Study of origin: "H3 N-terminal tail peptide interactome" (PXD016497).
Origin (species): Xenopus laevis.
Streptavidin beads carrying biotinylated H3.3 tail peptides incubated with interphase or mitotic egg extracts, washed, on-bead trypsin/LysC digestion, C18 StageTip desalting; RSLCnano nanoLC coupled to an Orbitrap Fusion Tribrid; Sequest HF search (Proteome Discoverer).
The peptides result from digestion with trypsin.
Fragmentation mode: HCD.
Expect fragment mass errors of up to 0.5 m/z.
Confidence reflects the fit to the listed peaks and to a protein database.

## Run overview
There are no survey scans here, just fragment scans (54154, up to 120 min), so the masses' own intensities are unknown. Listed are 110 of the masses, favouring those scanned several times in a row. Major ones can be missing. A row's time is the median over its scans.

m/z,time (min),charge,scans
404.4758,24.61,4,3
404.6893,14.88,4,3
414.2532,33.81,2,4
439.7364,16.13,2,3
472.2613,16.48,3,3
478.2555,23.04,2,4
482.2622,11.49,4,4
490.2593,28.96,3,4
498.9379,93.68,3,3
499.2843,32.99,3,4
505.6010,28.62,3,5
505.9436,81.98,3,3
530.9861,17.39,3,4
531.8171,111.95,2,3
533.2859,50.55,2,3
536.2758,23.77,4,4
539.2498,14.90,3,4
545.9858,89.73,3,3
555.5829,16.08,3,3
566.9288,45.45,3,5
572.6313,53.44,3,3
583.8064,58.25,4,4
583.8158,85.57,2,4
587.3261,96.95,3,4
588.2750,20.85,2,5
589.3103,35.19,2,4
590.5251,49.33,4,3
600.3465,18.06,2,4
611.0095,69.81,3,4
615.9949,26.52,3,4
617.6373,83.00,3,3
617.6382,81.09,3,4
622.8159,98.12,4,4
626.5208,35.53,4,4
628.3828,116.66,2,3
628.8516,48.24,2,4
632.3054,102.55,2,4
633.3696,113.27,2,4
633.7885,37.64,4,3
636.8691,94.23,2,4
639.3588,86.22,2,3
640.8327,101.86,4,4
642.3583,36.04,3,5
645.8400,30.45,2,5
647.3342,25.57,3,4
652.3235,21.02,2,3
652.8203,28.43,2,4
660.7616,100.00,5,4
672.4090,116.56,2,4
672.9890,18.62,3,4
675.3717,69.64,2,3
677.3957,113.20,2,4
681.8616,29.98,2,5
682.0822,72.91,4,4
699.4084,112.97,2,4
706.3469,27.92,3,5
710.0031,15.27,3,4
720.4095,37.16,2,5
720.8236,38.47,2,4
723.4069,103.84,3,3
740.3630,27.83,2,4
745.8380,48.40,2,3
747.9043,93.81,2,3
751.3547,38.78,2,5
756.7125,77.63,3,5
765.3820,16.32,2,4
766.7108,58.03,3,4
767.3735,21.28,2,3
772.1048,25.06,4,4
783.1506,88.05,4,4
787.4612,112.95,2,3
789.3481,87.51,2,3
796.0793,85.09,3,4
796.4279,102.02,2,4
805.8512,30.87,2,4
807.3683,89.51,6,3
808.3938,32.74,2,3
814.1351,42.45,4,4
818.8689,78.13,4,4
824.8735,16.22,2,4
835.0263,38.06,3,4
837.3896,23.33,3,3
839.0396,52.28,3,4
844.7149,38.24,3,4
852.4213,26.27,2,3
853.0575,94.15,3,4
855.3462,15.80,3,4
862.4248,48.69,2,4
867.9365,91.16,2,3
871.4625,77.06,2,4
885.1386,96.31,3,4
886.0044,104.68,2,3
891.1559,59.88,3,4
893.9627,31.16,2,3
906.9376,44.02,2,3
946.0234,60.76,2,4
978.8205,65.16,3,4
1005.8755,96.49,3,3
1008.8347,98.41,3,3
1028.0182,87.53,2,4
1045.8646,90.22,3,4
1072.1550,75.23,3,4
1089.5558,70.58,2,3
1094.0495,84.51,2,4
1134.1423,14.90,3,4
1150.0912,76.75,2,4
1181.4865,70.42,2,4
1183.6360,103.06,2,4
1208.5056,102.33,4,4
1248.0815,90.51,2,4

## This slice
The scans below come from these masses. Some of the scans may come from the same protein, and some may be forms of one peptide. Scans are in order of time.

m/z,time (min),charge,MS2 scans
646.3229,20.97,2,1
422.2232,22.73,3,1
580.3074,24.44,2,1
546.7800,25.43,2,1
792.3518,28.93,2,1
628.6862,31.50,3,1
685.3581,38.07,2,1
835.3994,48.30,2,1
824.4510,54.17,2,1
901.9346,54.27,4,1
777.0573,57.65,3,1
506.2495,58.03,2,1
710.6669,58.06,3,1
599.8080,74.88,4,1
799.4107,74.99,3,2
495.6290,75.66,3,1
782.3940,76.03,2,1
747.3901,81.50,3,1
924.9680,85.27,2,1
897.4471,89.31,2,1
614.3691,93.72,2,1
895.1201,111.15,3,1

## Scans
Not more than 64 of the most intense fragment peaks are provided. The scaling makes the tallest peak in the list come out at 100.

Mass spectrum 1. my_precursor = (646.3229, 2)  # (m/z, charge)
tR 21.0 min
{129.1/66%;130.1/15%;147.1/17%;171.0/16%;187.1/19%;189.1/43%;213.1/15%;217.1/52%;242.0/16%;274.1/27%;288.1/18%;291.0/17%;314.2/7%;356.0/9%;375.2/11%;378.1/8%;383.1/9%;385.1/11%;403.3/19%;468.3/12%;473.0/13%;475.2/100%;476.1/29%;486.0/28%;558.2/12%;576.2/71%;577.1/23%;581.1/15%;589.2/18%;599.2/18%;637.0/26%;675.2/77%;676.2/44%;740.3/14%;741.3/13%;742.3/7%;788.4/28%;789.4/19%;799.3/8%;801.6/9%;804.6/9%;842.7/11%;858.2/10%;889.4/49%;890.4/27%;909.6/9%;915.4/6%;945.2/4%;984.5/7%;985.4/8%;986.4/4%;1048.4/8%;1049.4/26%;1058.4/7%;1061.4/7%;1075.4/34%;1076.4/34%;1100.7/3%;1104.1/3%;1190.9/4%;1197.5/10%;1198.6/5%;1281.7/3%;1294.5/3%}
ID: SEGETIVTPSSGK
Confidence: near certain, 99%
Protein: Coatomer subunit delta (XELAEV_18035401mg, A0A974HCE7)
Interpreted peaks: 147.1 = y1, 291.0 = y3, 378.1 = y4, 475.2 = y5, 576.2 = y6, 675.2 = y7, 788.4 = y8, 889.4 = y9, 1075.4 = y11, 217.1 = b2, 274.1 = b3, 129.1 = y1-H2O, 558.2 = y6-H2O, 1058.4 = y11-NH3, 385.1 = b4-H2O, 599.2 = b6-H2O, 799.3 = b8-H2O, 984.5 = b10-NH3, 189.1 = a2, 375.2 = a4, 589.2 = a6, 577.1 = y6 M+1, 676.2 = y7 M+1, 890.4 = y9 M+1

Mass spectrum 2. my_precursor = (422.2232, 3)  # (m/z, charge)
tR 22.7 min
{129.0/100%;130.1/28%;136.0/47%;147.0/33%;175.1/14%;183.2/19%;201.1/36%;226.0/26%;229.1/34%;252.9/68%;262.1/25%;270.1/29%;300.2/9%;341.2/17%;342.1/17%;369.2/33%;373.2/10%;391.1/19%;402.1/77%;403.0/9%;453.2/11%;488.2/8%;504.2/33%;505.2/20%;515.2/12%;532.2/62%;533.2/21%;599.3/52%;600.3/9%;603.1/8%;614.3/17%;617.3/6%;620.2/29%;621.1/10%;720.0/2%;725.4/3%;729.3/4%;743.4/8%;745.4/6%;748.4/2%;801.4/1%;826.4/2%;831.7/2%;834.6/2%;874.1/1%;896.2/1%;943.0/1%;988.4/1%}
ID: IRVYIDNEDK
Confidence: near certain, 99%
Protein: Coatomer subunit delta (XELAEV_18035401mg, A0A974HCE7)
Interpreted peaks: 147.0 = y1, 262.1 = y2, 391.1 = y3, 505.2 = y4, 620.2 = y5, 270.1 = b2, 369.2 = b3, 532.2 = b4, 129.0 = y1-H2O, 373.2 = y3-H2O, 488.2 = y4-NH3, 603.1 = y5-NH3, 515.2 = b4-NH3, 743.4 = b6-NH3, 341.2 = a3, 504.2 = a4, 136.0 = Y immonium, 533.2 = b4 M+1, 621.1 = y5 M+1

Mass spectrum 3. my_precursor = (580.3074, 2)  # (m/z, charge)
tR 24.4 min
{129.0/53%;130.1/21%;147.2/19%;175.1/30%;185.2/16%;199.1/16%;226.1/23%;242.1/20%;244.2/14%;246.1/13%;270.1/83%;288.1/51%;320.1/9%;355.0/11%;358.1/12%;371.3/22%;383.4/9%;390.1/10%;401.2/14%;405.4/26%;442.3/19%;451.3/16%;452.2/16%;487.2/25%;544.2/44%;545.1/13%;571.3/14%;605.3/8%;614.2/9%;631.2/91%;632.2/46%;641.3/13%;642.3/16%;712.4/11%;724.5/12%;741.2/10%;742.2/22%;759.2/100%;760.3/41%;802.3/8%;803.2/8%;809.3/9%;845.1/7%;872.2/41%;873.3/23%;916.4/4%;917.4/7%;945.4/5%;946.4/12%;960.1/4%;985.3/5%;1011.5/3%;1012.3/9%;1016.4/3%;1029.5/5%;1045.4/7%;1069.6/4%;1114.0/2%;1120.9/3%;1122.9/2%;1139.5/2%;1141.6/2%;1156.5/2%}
ID: SSLLQSGPGSAR
Confidence: near certain, 99%
Protein: Elongator complex protein 5 (LOC108703581, A0A8J0U269)
Interpreted peaks: 246.1 = y2, 390.1 = y4, 487.2 = y5, 544.2 = y6, 631.2 = y7, 759.2 = y8, 872.2 = y9, 288.1 = b3, 401.2 = b4, 614.2 = y7-NH3, 741.2 = y8-H2O, 371.3 = y8-H2O++, 270.1 = b3-H2O, 809.3 = b9-H2O, 147.2 = a2, 175.1 = y1 or b2, 742.2 = y8-NH3 or a8, 571.3 = p-H2O++, 545.1 = y6 M+1, 632.2 = y7 M+1, 760.3 = y8 M+1, 873.3 = y9 M+1

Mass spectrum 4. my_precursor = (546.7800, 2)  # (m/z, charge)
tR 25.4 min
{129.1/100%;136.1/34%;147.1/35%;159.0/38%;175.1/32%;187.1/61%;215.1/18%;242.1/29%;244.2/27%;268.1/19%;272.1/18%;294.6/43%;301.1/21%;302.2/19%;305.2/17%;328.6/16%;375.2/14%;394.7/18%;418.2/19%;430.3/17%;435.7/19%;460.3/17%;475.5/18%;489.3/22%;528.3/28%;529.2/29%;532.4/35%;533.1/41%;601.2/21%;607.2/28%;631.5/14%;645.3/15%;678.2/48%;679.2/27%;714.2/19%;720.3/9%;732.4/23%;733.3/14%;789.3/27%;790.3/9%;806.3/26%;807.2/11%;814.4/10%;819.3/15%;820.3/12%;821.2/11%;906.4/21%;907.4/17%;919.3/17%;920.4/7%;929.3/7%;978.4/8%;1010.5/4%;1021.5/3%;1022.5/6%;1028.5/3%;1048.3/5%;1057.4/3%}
ID: ADSSSLNLTGK
Confidence: near certain, 99%
Protein: Vesicle-fusing ATPase (nsf.S, Q0PF19)
Interpreted peaks: 147.1 = y1, 305.2 = y3, 418.2 = y4, 532.4 = y5, 645.3 = y6, 732.4 = y7, 819.3 = y8, 906.4 = y9, 1021.5 = y10, 187.1 = b2, 129.1 = y1-H2O, 929.3 = b10-NH3, 159.0 = a2, 733.3 = y7 M+1

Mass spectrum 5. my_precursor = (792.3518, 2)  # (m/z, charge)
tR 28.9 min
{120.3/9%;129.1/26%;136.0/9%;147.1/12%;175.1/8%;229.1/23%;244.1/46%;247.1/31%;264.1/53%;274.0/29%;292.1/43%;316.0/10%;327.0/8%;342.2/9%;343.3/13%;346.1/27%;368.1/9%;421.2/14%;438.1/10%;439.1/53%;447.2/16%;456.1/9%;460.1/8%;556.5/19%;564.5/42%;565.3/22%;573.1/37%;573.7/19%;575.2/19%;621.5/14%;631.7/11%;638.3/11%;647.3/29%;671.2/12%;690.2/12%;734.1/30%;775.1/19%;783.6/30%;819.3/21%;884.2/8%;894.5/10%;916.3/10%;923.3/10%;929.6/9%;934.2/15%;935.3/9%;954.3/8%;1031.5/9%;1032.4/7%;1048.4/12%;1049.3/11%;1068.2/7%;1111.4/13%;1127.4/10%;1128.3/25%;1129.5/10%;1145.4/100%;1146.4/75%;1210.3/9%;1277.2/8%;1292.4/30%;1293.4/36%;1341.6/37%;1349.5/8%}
ID: QYFPNDEDQTGAAK
Confidence: near certain, 98%
Protein: Prolyl 4-hydroxylase subunit alpha-1 (p4ha1.L, A0A8J1L5B8)
Interpreted peaks: 147.1 = y1, 346.1 = y4, 447.2 = y5, 575.2 = y6, 690.2 = y7, 819.3 = y8, 934.2 = y9, 1048.4 = y10, 1145.4 = y11, 573.1 = y11++, 1292.4 = y12, 292.1 = b2, 439.1 = b3, 129.1 = y1-H2O, 916.3 = y9-H2O, 1127.4 = y11-H2O, 1128.3 = y11-NH3, 274.0 = b2-H2O, 1349.5 = b12-NH3, 264.1 = a2, 783.6 = p-H2O++, 136.0 = Y immonium, 935.3 = y9 M+1, 1129.5 = y11-NH3 M+1, 1146.4 = y11 M+1

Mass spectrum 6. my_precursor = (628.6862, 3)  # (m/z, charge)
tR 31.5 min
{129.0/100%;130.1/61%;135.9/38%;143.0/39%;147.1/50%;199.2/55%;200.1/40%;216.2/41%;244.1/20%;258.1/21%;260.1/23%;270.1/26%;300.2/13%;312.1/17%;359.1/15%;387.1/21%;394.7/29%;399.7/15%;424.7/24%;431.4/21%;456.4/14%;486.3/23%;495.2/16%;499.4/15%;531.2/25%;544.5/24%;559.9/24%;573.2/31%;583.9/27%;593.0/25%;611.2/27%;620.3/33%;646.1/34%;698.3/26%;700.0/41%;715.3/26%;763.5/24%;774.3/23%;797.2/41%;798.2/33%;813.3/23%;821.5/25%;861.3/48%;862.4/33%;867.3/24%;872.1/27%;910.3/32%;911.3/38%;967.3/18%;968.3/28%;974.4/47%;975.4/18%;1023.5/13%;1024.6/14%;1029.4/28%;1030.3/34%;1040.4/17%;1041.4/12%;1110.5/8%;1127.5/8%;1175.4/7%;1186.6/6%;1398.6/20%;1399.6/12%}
ID: AAGASKPDVIISKDGDVIK
Confidence: near certain, 99%
Protein: Fatty acid binding protein 4, adipocyte L homeolog (fabp4.L, Q5FWM7)
Interpreted peaks: 147.1 = y1, 260.1 = y2, 359.1 = y3, 531.2 = y5, 646.1 = y6, 774.3 = y7, 861.3 = y8, 431.4 = y8++, 974.4 = y9, 544.5 = y10++, 1186.6 = y11, 1398.6 = y13, 700.0 = y13++, 143.0 = b2, 486.3 = b6, 698.3 = b8, 797.2 = b9, 910.3 = b10, 1023.5 = b11, 1110.5 = b12, 620.3 = b13++, 763.5 = b16++, 813.3 = b17++, 129.0 = y1-H2O, 862.4 = y8 M+1, 975.4 = y9 M+1, 1399.6 = y13 M+1

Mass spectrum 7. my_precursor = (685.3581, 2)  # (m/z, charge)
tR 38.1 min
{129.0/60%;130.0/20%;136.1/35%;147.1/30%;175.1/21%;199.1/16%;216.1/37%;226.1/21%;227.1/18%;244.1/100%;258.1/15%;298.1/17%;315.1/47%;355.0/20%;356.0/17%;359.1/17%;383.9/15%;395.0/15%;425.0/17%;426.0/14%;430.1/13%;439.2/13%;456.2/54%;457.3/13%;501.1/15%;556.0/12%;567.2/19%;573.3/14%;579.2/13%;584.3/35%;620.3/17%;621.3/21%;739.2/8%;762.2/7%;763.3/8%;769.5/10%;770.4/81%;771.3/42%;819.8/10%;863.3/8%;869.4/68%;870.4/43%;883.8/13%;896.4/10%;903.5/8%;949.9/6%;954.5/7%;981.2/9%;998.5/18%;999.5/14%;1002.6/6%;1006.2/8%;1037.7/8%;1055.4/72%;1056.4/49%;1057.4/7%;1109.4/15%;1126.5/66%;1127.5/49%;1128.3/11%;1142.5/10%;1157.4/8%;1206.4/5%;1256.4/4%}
ID: NEAGEVSVQPLAR
Confidence: near certain, 99%
Protein: Ataxin-2 isoform X1 (atxn2.S, A0A8J0UAB1)
Interpreted peaks: 175.1 = y1, 359.1 = y3, 456.2 = y4, 584.3 = y5, 770.4 = y7, 869.4 = y8, 998.5 = y9, 1055.4 = y10, 1126.5 = y11, 244.1 = b2, 315.1 = b3, 501.1 = b5, 439.2 = y4-NH3, 567.2 = y5-NH3, 226.1 = b2-H2O, 298.1 = b3-NH3, 355.0 = b4-NH3, 216.1 = a2, 457.3 = y4 M+1, 771.3 = y7 M+1, 870.4 = y8 M+1, 999.5 = y9 M+1, 1056.4 = y10 M+1, 1127.5 = y11 M+1

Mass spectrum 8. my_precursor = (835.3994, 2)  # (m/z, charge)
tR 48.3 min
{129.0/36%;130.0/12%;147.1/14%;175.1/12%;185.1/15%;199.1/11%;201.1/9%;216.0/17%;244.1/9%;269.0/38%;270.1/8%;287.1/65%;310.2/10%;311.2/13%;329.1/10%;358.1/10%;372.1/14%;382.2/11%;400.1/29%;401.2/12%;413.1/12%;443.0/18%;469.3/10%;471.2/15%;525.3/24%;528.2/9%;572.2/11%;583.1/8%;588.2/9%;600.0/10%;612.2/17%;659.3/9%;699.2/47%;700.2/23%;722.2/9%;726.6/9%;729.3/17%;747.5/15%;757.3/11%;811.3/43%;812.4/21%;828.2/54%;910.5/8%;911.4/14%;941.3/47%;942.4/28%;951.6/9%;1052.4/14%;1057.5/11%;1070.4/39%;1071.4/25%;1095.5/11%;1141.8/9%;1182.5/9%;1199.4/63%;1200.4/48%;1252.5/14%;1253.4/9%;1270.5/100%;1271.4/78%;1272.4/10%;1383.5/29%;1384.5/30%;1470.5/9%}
ID: ASQIAEEIESSSQYK
Confidence: near certain, 99%
Protein: Ataxin-2 isoform X1 (atxn2.S, A0A8J0UAB1)
Interpreted peaks: 147.1 = y1, 310.2 = y2, 525.3 = y4, 612.2 = y5, 699.2 = y6, 828.2 = y7, 941.3 = y8, 1070.4 = y9, 1199.4 = y10, 1270.5 = y11, 1383.5 = y12, 287.1 = b3, 400.1 = b4, 471.2 = b5, 729.3 = b7, 129.0 = y1-H2O, 811.3 = y7-NH3, 1052.4 = y9-H2O, 1182.5 = y10-NH3, 1252.5 = y11-H2O, 269.0 = b3-H2O, 382.2 = b4-H2O, 583.1 = b6-NH3, 372.1 = a4, 572.2 = a6, 700.2 = y6 M+1, 812.4 = y7-NH3 M+1, 942.4 = y8 M+1, 1071.4 = y9 M+1, 1200.4 = y10 M+1, 1271.4 = y11 M+1, 1384.5 = y12 M+1

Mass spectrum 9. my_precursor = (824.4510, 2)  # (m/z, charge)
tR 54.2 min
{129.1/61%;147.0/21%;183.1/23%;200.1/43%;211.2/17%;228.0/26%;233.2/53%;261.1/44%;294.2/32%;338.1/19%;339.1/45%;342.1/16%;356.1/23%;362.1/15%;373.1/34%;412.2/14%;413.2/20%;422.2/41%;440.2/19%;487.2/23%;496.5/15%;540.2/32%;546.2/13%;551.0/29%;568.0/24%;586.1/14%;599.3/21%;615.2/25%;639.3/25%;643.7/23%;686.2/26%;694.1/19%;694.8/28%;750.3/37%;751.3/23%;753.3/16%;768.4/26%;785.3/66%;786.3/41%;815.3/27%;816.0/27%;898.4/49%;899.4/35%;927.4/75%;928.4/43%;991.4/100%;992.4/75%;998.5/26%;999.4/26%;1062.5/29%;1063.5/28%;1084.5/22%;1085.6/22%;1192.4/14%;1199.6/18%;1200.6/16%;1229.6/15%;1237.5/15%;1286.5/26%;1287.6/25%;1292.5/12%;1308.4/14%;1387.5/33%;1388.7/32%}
ID: LFTSDSVIGLKNPEK
Confidence: near certain, 99%
Protein: Coatomer subunit delta (XELAEV_18035401mg, A0A974HCE7)
Interpreted peaks: 147.0 = y1, 373.1 = y3, 487.2 = y4, 615.2 = y5, 785.3 = y7, 898.4 = y8, 1084.5 = y10, 1199.6 = y11, 1286.5 = y12, 643.7 = y12++, 1387.5 = y13, 261.1 = b2, 362.1 = b3, 750.3 = b7, 129.1 = y1-H2O, 356.1 = y3-NH3, 546.2 = b5-H2O, 233.2 = a2, 815.3 = p-H2O++, 751.3 = b7 M+1, 786.3 = y7 M+1, 899.4 = y8 M+1, 1200.6 = y11 M+1, 1287.6 = y12 M+1, 1388.7 = y13 M+1

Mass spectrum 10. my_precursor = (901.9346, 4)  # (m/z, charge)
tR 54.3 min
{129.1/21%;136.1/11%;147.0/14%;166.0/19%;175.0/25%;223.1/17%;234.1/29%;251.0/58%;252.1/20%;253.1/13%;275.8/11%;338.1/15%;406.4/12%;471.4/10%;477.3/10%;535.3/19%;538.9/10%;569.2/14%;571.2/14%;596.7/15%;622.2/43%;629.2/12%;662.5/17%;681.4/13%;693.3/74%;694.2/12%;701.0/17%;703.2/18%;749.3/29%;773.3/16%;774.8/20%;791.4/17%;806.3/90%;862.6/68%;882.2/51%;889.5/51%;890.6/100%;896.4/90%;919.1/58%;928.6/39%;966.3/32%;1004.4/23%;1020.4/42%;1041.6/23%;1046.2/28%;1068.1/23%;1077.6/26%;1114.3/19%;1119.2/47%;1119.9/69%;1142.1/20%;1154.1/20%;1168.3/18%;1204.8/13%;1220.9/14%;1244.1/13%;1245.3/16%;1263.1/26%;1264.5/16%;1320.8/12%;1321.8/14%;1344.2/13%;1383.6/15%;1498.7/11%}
ID: LHSFESHKDEIFQVHWSPHNETILASSGTDR
Confidence: near certain, 99%
Protein: Histone-binding protein RBBP7 (rbbp7, Q8AVH1)
Interpreted peaks: 175.0 = y1, 535.3 = y5, 622.2 = y6, 693.3 = y7, 806.3 = y8, 1020.4 = y10, 749.3 = y14++, 1004.4 = y18++, 1068.1 = y19++, 1263.1 = y22++, 1119.2 = y29+++, 251.0 = b2, 338.1 = b3, 966.3 = b8, 662.5 = b11++, 703.2 = b17+++, 862.6 = b21+++, 896.4 = b22+++, 223.1 = a2, 694.2 = y7 M+1

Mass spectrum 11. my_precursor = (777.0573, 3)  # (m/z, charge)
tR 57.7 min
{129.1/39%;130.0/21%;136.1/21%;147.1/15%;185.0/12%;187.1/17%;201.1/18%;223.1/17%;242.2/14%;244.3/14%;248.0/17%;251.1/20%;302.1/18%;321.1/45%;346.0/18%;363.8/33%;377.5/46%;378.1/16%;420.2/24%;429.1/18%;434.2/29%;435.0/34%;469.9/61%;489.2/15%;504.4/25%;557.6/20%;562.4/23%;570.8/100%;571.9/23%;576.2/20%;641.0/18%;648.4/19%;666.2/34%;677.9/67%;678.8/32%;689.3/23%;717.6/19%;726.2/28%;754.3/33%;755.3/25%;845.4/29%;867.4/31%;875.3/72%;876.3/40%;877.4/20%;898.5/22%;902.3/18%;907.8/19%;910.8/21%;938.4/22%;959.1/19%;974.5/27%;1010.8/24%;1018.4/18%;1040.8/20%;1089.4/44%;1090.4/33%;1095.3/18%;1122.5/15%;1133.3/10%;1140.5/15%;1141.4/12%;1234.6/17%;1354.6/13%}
ID: MREHSLLASDVDVGELAQETK with an M+1 precursor
Confidence: near certain, 99%
Protein: a variant or close relative of Vesicle-fusing ATPase (nsf.S, Q0PF19)
Interpreted peaks: 147.1 = y1, 248.0 = y2, 576.2 = y5, 689.3 = y6, 875.3 = y8, 974.5 = y9, 1089.4 = y10, 321.1 = b5++, 754.3 = b6, 377.5 = b6++, 867.4 = b7, 434.2 = b7++, 938.4 = b8, 469.9 = b8++, 1140.5 = b10, 570.8 = b10++, 1354.6 = b12, 677.9 = b12++, 129.1 = y1-H2O, 726.2 = a6, 504.4 = b14+++ or b9-H2O++, 876.3 = y8 M+1, 1090.4 = y10 M+1, 1141.4 = b10 M+1

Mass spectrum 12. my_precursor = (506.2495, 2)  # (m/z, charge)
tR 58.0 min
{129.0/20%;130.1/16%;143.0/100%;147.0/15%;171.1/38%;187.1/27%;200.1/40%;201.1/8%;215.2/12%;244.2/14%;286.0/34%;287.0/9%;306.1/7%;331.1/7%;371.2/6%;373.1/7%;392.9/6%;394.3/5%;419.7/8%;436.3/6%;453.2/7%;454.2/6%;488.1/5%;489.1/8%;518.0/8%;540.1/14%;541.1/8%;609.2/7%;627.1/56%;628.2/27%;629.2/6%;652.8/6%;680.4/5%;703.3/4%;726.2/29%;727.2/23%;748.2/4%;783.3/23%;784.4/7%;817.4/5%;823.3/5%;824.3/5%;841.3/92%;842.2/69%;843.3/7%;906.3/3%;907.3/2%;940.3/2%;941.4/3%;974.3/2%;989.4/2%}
ID: AVDVSSFMR
Confidence: near certain, 99%
Protein: Fatty acid binding protein 4, adipocyte L homeolog (fabp4.L, Q5FWM7)
Interpreted peaks: 306.1 = y2, 453.2 = y3, 540.1 = y4, 627.1 = y5, 726.2 = y6, 841.3 = y7, 940.3 = y8, 171.1 = b2, 286.0 = b3, 609.2 = y5-H2O, 823.3 = y7-H2O, 143.0 = a2, 628.2 = y5 M+1

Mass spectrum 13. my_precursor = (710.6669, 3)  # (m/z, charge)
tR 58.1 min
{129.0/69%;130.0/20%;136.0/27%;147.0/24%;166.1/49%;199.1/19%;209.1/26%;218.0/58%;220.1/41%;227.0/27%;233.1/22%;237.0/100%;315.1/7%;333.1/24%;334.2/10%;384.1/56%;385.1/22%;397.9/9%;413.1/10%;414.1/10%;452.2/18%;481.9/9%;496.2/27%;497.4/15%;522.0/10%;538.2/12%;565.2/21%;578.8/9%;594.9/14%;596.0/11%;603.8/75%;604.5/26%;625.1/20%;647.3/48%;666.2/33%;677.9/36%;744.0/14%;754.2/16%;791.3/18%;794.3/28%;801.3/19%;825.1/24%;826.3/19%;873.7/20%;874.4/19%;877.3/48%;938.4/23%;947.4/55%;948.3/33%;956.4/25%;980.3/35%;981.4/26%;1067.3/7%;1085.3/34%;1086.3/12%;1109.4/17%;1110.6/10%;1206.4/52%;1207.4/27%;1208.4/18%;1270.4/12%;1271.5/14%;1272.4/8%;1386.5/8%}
ID: VHFLFTDGKEMAEEYDAK
Confidence: near certain, 99%
Protein: Protein DPCD (dpcd, A5D8N2)
Interpreted peaks: 147.0 = y1, 218.0 = y2, 333.1 = y3, 496.2 = y4, 625.1 = y5, 754.2 = y6, 413.1 = y7++, 956.4 = y8, 1085.3 = y9, 1270.4 = y11, 744.0 = y13++, 873.7 = y15++, 947.4 = y16++, 677.9 = y17+++, 237.0 = b2, 384.1 = b3, 129.0 = y1-H2O, 315.1 = y3-H2O, 1067.3 = y9-H2O, 578.8 = b10-H2O++, 209.1 = a2, 938.4 = y16-H2O++ or y8-H2O, 136.0 = Y immonium, 1086.3 = y9 M+1

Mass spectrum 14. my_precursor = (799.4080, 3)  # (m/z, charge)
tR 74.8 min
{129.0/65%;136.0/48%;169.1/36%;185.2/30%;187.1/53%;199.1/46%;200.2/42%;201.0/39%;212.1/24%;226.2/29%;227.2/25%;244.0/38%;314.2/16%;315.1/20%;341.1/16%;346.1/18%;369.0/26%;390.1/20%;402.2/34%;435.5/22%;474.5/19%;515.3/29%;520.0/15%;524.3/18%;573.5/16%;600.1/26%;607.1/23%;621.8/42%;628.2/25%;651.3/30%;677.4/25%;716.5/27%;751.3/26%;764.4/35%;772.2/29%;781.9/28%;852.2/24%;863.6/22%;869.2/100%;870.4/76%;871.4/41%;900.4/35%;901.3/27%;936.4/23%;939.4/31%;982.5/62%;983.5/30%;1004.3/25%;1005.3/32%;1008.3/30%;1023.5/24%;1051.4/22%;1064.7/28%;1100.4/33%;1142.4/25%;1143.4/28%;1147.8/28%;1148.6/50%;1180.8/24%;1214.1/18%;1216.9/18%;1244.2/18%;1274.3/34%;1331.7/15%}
ID: LSDAEREVKDSAILPFTFSDR
Confidence: near certain, 99%
Protein: Elongator complex protein 5 (LOC108703581, A0A8J0U269)
Interpreted peaks: 524.3 = y4, 772.2 = y6, 869.2 = y7, 982.5 = y8, 1005.3 = y17++, 1142.4 = y20++, 900.4 = b8, 1143.4 = b10, 651.3 = b12++, 764.4 = b14++, 369.0 = b4-H2O, 983.5 = y8 M+1

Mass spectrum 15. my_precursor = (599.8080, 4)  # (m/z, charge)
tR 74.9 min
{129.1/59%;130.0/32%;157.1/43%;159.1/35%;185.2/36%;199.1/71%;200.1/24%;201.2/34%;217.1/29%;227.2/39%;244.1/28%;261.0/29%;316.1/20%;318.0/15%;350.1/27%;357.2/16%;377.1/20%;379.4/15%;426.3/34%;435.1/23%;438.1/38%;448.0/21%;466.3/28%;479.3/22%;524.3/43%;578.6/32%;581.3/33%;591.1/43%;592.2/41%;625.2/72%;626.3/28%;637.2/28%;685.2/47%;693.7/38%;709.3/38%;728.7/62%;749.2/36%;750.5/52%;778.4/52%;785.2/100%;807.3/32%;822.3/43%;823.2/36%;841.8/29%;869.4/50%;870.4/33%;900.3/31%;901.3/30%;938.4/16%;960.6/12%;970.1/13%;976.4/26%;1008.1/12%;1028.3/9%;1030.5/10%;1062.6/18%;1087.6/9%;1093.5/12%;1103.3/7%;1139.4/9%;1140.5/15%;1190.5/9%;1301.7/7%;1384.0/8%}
Same neutral mass as scan 14, at another charge and at about the same time. Shared peaks include scan 14's b8, y4 and y7.
ID: LSDAEREVKDSAILPFTFSDR
Confidence: very likely, 90%
Protein: Elongator complex protein 5 (LOC108703581, A0A8J0U269)
Interpreted peaks: 377.1 = y3, 524.3 = y4, 625.2 = y5, 869.4 = y7, 685.2 = y12++, 749.2 = y13++, 201.2 = b2, 316.1 = b3, 900.3 = b8, 1028.3 = b9, 1301.7 = b12, 157.1 = y1-H2O, 626.3 = y5 M+1, 870.4 = y7 M+1

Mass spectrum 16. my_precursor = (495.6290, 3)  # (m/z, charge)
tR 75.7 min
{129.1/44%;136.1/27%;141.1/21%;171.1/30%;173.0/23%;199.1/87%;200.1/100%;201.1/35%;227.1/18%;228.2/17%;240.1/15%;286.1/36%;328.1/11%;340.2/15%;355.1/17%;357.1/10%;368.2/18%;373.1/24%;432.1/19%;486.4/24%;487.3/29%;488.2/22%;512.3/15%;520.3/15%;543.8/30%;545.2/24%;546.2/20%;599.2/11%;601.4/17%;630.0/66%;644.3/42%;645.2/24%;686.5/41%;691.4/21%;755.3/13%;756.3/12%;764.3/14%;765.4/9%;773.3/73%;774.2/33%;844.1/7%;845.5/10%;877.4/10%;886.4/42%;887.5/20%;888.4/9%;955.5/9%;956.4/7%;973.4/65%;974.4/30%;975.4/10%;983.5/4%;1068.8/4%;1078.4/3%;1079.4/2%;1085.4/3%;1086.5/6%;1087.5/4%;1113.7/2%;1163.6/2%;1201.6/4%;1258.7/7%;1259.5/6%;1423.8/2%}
ID: ILGDLSLEVLREK
Confidence: near certain, 99%
Protein: Elongator complex protein 5 (LOC108703581, A0A8J0U269)
Interpreted peaks: 432.1 = y3, 545.2 = y4, 644.3 = y5, 773.3 = y6, 886.4 = y7, 973.4 = y8, 487.3 = y8++, 1086.5 = y9, 543.8 = y9++, 1201.6 = y10, 601.4 = y10++, 1258.7 = y11, 630.0 = y11++, 686.5 = y12++, 227.1 = b2, 200.1 = b4++, 512.3 = b5, 599.2 = b6, 129.1 = y1-H2O, 755.3 = y6-H2O, 955.5 = y8-H2O, 199.1 = a2, 357.1 = b7++ or y9-H2O+++, 774.2 = y6 M+1, 887.5 = y7 M+1, 974.4 = y8 M+1, 1087.5 = y9 M+1, 1259.5 = y11 M+1

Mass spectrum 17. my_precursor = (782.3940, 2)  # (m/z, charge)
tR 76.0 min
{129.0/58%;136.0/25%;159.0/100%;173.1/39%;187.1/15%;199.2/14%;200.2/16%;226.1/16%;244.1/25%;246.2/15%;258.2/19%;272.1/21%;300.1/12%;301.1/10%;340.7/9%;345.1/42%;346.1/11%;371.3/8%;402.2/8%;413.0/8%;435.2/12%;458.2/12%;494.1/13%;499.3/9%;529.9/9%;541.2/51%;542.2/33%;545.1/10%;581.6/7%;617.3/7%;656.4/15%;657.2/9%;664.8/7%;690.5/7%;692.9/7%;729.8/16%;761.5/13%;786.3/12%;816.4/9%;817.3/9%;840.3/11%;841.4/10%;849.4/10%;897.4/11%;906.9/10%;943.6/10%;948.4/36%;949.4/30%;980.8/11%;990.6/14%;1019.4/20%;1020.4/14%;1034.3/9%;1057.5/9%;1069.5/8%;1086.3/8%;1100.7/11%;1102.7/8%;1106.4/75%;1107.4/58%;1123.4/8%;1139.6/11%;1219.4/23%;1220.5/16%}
ID: SAWLSAYEDPVVAR
Confidence: near certain, 99%
Protein: Prolyl 4-hydroxylase subunit alpha-1 (p4ha1.L, A0A8J1L5B8)
Interpreted peaks: 246.2 = y2, 345.1 = y3, 541.2 = y5, 656.4 = y6, 948.4 = y8, 1019.4 = y9, 1106.4 = y10, 458.2 = b4, 545.1 = b5, 1219.4 = b11, 136.0 = Y immonium, 1020.4 = y9 M+1, 1107.4 = y10 M+1, 1220.5 = b11 M+1

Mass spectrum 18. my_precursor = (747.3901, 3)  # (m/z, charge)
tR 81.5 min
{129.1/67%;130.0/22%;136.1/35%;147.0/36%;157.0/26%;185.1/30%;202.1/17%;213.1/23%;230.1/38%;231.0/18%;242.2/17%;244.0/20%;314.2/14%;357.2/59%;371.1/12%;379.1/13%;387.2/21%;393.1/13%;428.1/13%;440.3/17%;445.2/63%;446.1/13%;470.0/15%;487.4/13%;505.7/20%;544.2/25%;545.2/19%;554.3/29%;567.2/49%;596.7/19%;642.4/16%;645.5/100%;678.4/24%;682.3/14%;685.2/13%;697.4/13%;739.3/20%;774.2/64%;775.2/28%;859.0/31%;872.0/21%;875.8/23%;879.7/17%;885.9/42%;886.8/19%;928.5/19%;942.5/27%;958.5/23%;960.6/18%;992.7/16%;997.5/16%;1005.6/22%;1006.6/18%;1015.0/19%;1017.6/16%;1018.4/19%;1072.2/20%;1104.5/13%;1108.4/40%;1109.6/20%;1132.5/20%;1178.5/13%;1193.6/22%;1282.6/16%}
ID: NDFRLQPSSSPDTLDPLPIK
Confidence: near certain, 99%
Protein: Ataxin-2 isoform X1 (atxn2.S, A0A8J0UAB1)
Interpreted peaks: 147.0 = y1, 357.2 = y3, 470.0 = y4, 567.2 = y5, 682.3 = y6, 1108.4 = y10, 1282.6 = y12, 685.2 = y13++, 230.1 = b2, 774.2 = b6, 958.5 = b8, 1132.5 = b10, 885.9 = b16++, 942.5 = b17++, 129.1 = y1-H2O, 242.2 = y2-H2O, 202.1 = a2, 775.2 = b6 M+1, 1109.6 = y10 M+1

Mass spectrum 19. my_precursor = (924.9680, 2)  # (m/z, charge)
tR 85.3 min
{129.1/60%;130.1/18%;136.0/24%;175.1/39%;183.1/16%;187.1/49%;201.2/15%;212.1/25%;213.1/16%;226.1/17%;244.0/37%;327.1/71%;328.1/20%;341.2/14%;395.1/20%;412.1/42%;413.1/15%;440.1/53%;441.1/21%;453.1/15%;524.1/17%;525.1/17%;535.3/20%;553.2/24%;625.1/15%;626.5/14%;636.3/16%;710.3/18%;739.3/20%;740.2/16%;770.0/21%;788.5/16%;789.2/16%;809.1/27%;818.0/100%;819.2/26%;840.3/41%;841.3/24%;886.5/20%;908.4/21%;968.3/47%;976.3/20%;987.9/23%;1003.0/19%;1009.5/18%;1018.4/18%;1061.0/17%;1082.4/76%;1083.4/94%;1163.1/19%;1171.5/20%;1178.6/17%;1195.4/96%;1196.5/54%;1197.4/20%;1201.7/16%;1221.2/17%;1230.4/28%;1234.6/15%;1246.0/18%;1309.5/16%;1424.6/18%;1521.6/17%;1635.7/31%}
ID: TIPNDILNQTNTAFMR
Confidence: near certain, 99%
Protein: Sulfotransferase (MGC85017, Q5EAW0)
Interpreted peaks: 175.1 = y1, 453.1 = y3, 625.1 = y5, 739.3 = y6, 840.3 = y7, 968.3 = y8, 1082.4 = y9, 1195.4 = y10, 818.0 = y14++, 1009.5 = b9, 636.3 = b6-H2O, 187.1 = a2, 524.1 = b5-NH3 or y4, 841.3 = y7 M+1, 1196.5 = y10 M+1

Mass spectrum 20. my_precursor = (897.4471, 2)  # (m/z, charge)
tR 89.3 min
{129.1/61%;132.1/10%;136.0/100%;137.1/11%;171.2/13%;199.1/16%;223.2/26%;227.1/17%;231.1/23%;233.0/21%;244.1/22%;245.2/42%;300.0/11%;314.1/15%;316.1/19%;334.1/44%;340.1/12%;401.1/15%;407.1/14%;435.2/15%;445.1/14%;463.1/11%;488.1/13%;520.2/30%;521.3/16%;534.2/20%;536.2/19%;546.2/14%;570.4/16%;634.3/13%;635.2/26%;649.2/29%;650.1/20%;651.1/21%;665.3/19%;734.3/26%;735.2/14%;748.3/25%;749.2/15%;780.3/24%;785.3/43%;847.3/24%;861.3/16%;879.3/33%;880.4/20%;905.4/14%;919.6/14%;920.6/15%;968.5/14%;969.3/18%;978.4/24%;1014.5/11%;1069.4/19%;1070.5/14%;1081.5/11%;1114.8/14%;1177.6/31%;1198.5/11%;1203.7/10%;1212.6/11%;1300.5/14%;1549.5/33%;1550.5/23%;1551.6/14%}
ID: YSTETSFVVDKYEIL
Confidence: near certain, 99%
Protein: Coatomer subunit delta (XELAEV_18035401mg, A0A974HCE7)
Interpreted peaks: 132.1 = y1, 245.2 = y2, 665.3 = y5, 780.3 = y6, 879.3 = y7, 978.4 = y8, 1212.6 = y10, 1549.5 = b13, 227.1 = y2-H2O, 233.0 = b2-H2O, 334.1 = b3-H2O, 463.1 = b4-H2O, 651.1 = b6-H2O, 880.4 = y7 M+1, 1550.5 = b13 M+1

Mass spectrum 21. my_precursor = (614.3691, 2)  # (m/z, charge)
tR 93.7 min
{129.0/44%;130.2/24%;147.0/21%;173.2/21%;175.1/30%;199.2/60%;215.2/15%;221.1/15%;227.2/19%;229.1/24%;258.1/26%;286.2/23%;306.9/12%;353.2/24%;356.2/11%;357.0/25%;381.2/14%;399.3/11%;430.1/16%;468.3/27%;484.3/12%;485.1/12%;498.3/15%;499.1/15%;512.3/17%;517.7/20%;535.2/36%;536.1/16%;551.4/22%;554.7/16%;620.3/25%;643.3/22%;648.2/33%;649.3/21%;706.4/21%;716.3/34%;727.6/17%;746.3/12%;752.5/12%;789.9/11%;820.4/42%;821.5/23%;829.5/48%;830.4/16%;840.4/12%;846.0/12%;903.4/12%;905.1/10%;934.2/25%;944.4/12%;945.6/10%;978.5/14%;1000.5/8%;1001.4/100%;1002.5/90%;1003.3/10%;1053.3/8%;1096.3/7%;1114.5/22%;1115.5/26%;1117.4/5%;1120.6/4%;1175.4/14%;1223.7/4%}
Relative to scan 16, this peptide measures about 257.14 Da lighter. Recurring here: that scan's b2 and b5. Shifted by that mass: scan 16's y3 to 175.1 (y1 here), y8 to 716.3 (y6 here), y9 to 829.5 (y7 here), y10 to 944.4 (y8 here), y11 to 1001.4 (y9 here).
ID: ILGDLSLEVLR
Confidence: near certain, 99%
Protein: Elongator complex protein 5 (LOC108703581, A0A8J0U269)
Interpreted peaks: 175.1 = y1, 716.3 = y6, 829.5 = y7, 944.4 = y8, 1001.4 = y9, 1114.5 = y10, 227.2 = b2, 512.3 = b5, 199.2 = a2, 830.4 = y7 M+1

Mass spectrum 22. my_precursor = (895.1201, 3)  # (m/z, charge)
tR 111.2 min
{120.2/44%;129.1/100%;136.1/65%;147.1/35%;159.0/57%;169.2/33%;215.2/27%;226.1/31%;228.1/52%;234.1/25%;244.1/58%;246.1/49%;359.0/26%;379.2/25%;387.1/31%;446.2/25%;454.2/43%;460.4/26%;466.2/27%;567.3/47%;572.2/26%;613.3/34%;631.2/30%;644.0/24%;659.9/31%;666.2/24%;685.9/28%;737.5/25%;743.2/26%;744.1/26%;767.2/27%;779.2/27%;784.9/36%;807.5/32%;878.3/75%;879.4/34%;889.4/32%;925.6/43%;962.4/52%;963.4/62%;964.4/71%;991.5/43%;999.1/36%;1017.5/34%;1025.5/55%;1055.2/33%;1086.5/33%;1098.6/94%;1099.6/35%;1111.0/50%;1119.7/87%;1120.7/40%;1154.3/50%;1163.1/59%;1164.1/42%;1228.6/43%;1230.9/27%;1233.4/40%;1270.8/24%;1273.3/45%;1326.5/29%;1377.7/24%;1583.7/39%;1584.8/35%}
ID: TGSLEFSIAGHPNDFFPVTVSFVSK
Confidence: near certain, 99%
Protein: Coatomer subunit delta (XELAEV_18035401mg, A0A974HCE7)
Interpreted peaks: 147.1 = y1, 234.1 = y2, 567.3 = y5, 666.2 = y6, 744.1 = y13++, 1583.7 = y14, 1025.5 = y19++, 1098.6 = y20++, 1163.1 = y21++, 159.0 = b2, 246.1 = b3, 129.1 = y1-H2O, 228.1 = b3-H2O, 963.4 = b10 or y9, 120.2 = F immonium, 1584.8 = y14 M+1

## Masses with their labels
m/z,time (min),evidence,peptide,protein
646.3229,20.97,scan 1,SEGETIVTPSSGK,Coatomer subunit delta (A0A974HCE7)
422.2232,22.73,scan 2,IRVYIDNEDK,Coatomer subunit delta (A0A974HCE7)
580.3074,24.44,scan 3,SSLLQSGPGSAR,Elongator complex protein 5 (A0A8J0U269)
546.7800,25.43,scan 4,ADSSSLNLTGK,nsf.S
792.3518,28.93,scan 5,QYFPNDEDQTGAAK,p4ha1.L
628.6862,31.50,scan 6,AAGASKPDVIISKDGDVIK,fabp4.L
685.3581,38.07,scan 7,NEAGEVSVQPLAR,atxn2.S
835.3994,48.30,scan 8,ASQIAEEIESSSQYK,atxn2.S
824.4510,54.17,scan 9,LFTSDSVIGLKNPEK,Coatomer subunit delta (A0A974HCE7)
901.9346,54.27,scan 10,LHSFESHKDEIFQVHWSPHNETILASSGTDR,rbbp7
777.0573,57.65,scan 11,MREHSLLASDVDVGELAQETK with an M+1 precursor,a variant or close relative of nsf.S
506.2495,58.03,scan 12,AVDVSSFMR,fabp4.L
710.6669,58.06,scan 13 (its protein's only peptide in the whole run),VHFLFTDGKEMAEEYDAK,dpcd (rests on one peptide)
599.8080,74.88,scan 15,LSDAEREVKDSAILPFTFSDR,Elongator complex protein 5 (A0A8J0U269)
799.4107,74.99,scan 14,LSDAEREVKDSAILPFTFSDR,Elongator complex protein 5 (A0A8J0U269)
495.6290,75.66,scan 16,ILGDLSLEVLREK,Elongator complex protein 5 (A0A8J0U269)
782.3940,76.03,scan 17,SAWLSAYEDPVVAR,p4ha1.L
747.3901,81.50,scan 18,NDFRLQPSSSPDTLDPLPIK,atxn2.S
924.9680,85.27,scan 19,TIPNDILNQTNTAFMR,Sulfotransferase (Q5EAW0)
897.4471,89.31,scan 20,YSTETSFVVDKYEIL,Coatomer subunit delta (A0A974HCE7)
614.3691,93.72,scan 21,ILGDLSLEVLR,Elongator complex protein 5 (A0A8J0U269)
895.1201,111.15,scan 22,TGSLEFSIAGHPNDFFPVTVSFVSK,Coatomer subunit delta (A0A974HCE7)

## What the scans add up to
- Scans 1, 2, 9, 20 and 22: 5 peptides of Coatomer subunit delta (XELAEV_18035401mg, A0A974HCE7). These scans cover residues 247-259, 316-325, 340-354, 454-478 and 500-514 of its 514 residues.
- Scans 3, 14, 15, 16 and 21: 4 peptides of Elongator complex protein 5 (LOC108703581, A0A8J0U269). These scans cover residues 212-224, 246-266 and 269-280 of its 302 residues.
- Scans 4 and 11: 2 peptides of Vesicle-fusing ATPase (nsf.S, Q0PF19) or of its close relatives.
- Scans 5 and 17: 2 peptides of Prolyl 4-hydroxylase subunit alpha-1 (p4ha1.L, A0A8J1L5B8). These scans cover residues 121-134 and 404-417 of its 555 residues.
- Scans 6 and 12: 2 peptides of Fatty acid binding protein 4, adipocyte L homeolog (fabp4.L, Q5FWM7). These scans cover residues 24-32 and 34-52 of its 133 residues.
- Scans 7, 8 and 18: 3 peptides of Ataxin-2 isoform X1 (atxn2.S, A0A8J0UAB1). These scans cover residues 235-249, 449-461 and 593-612 of its 1085 residues.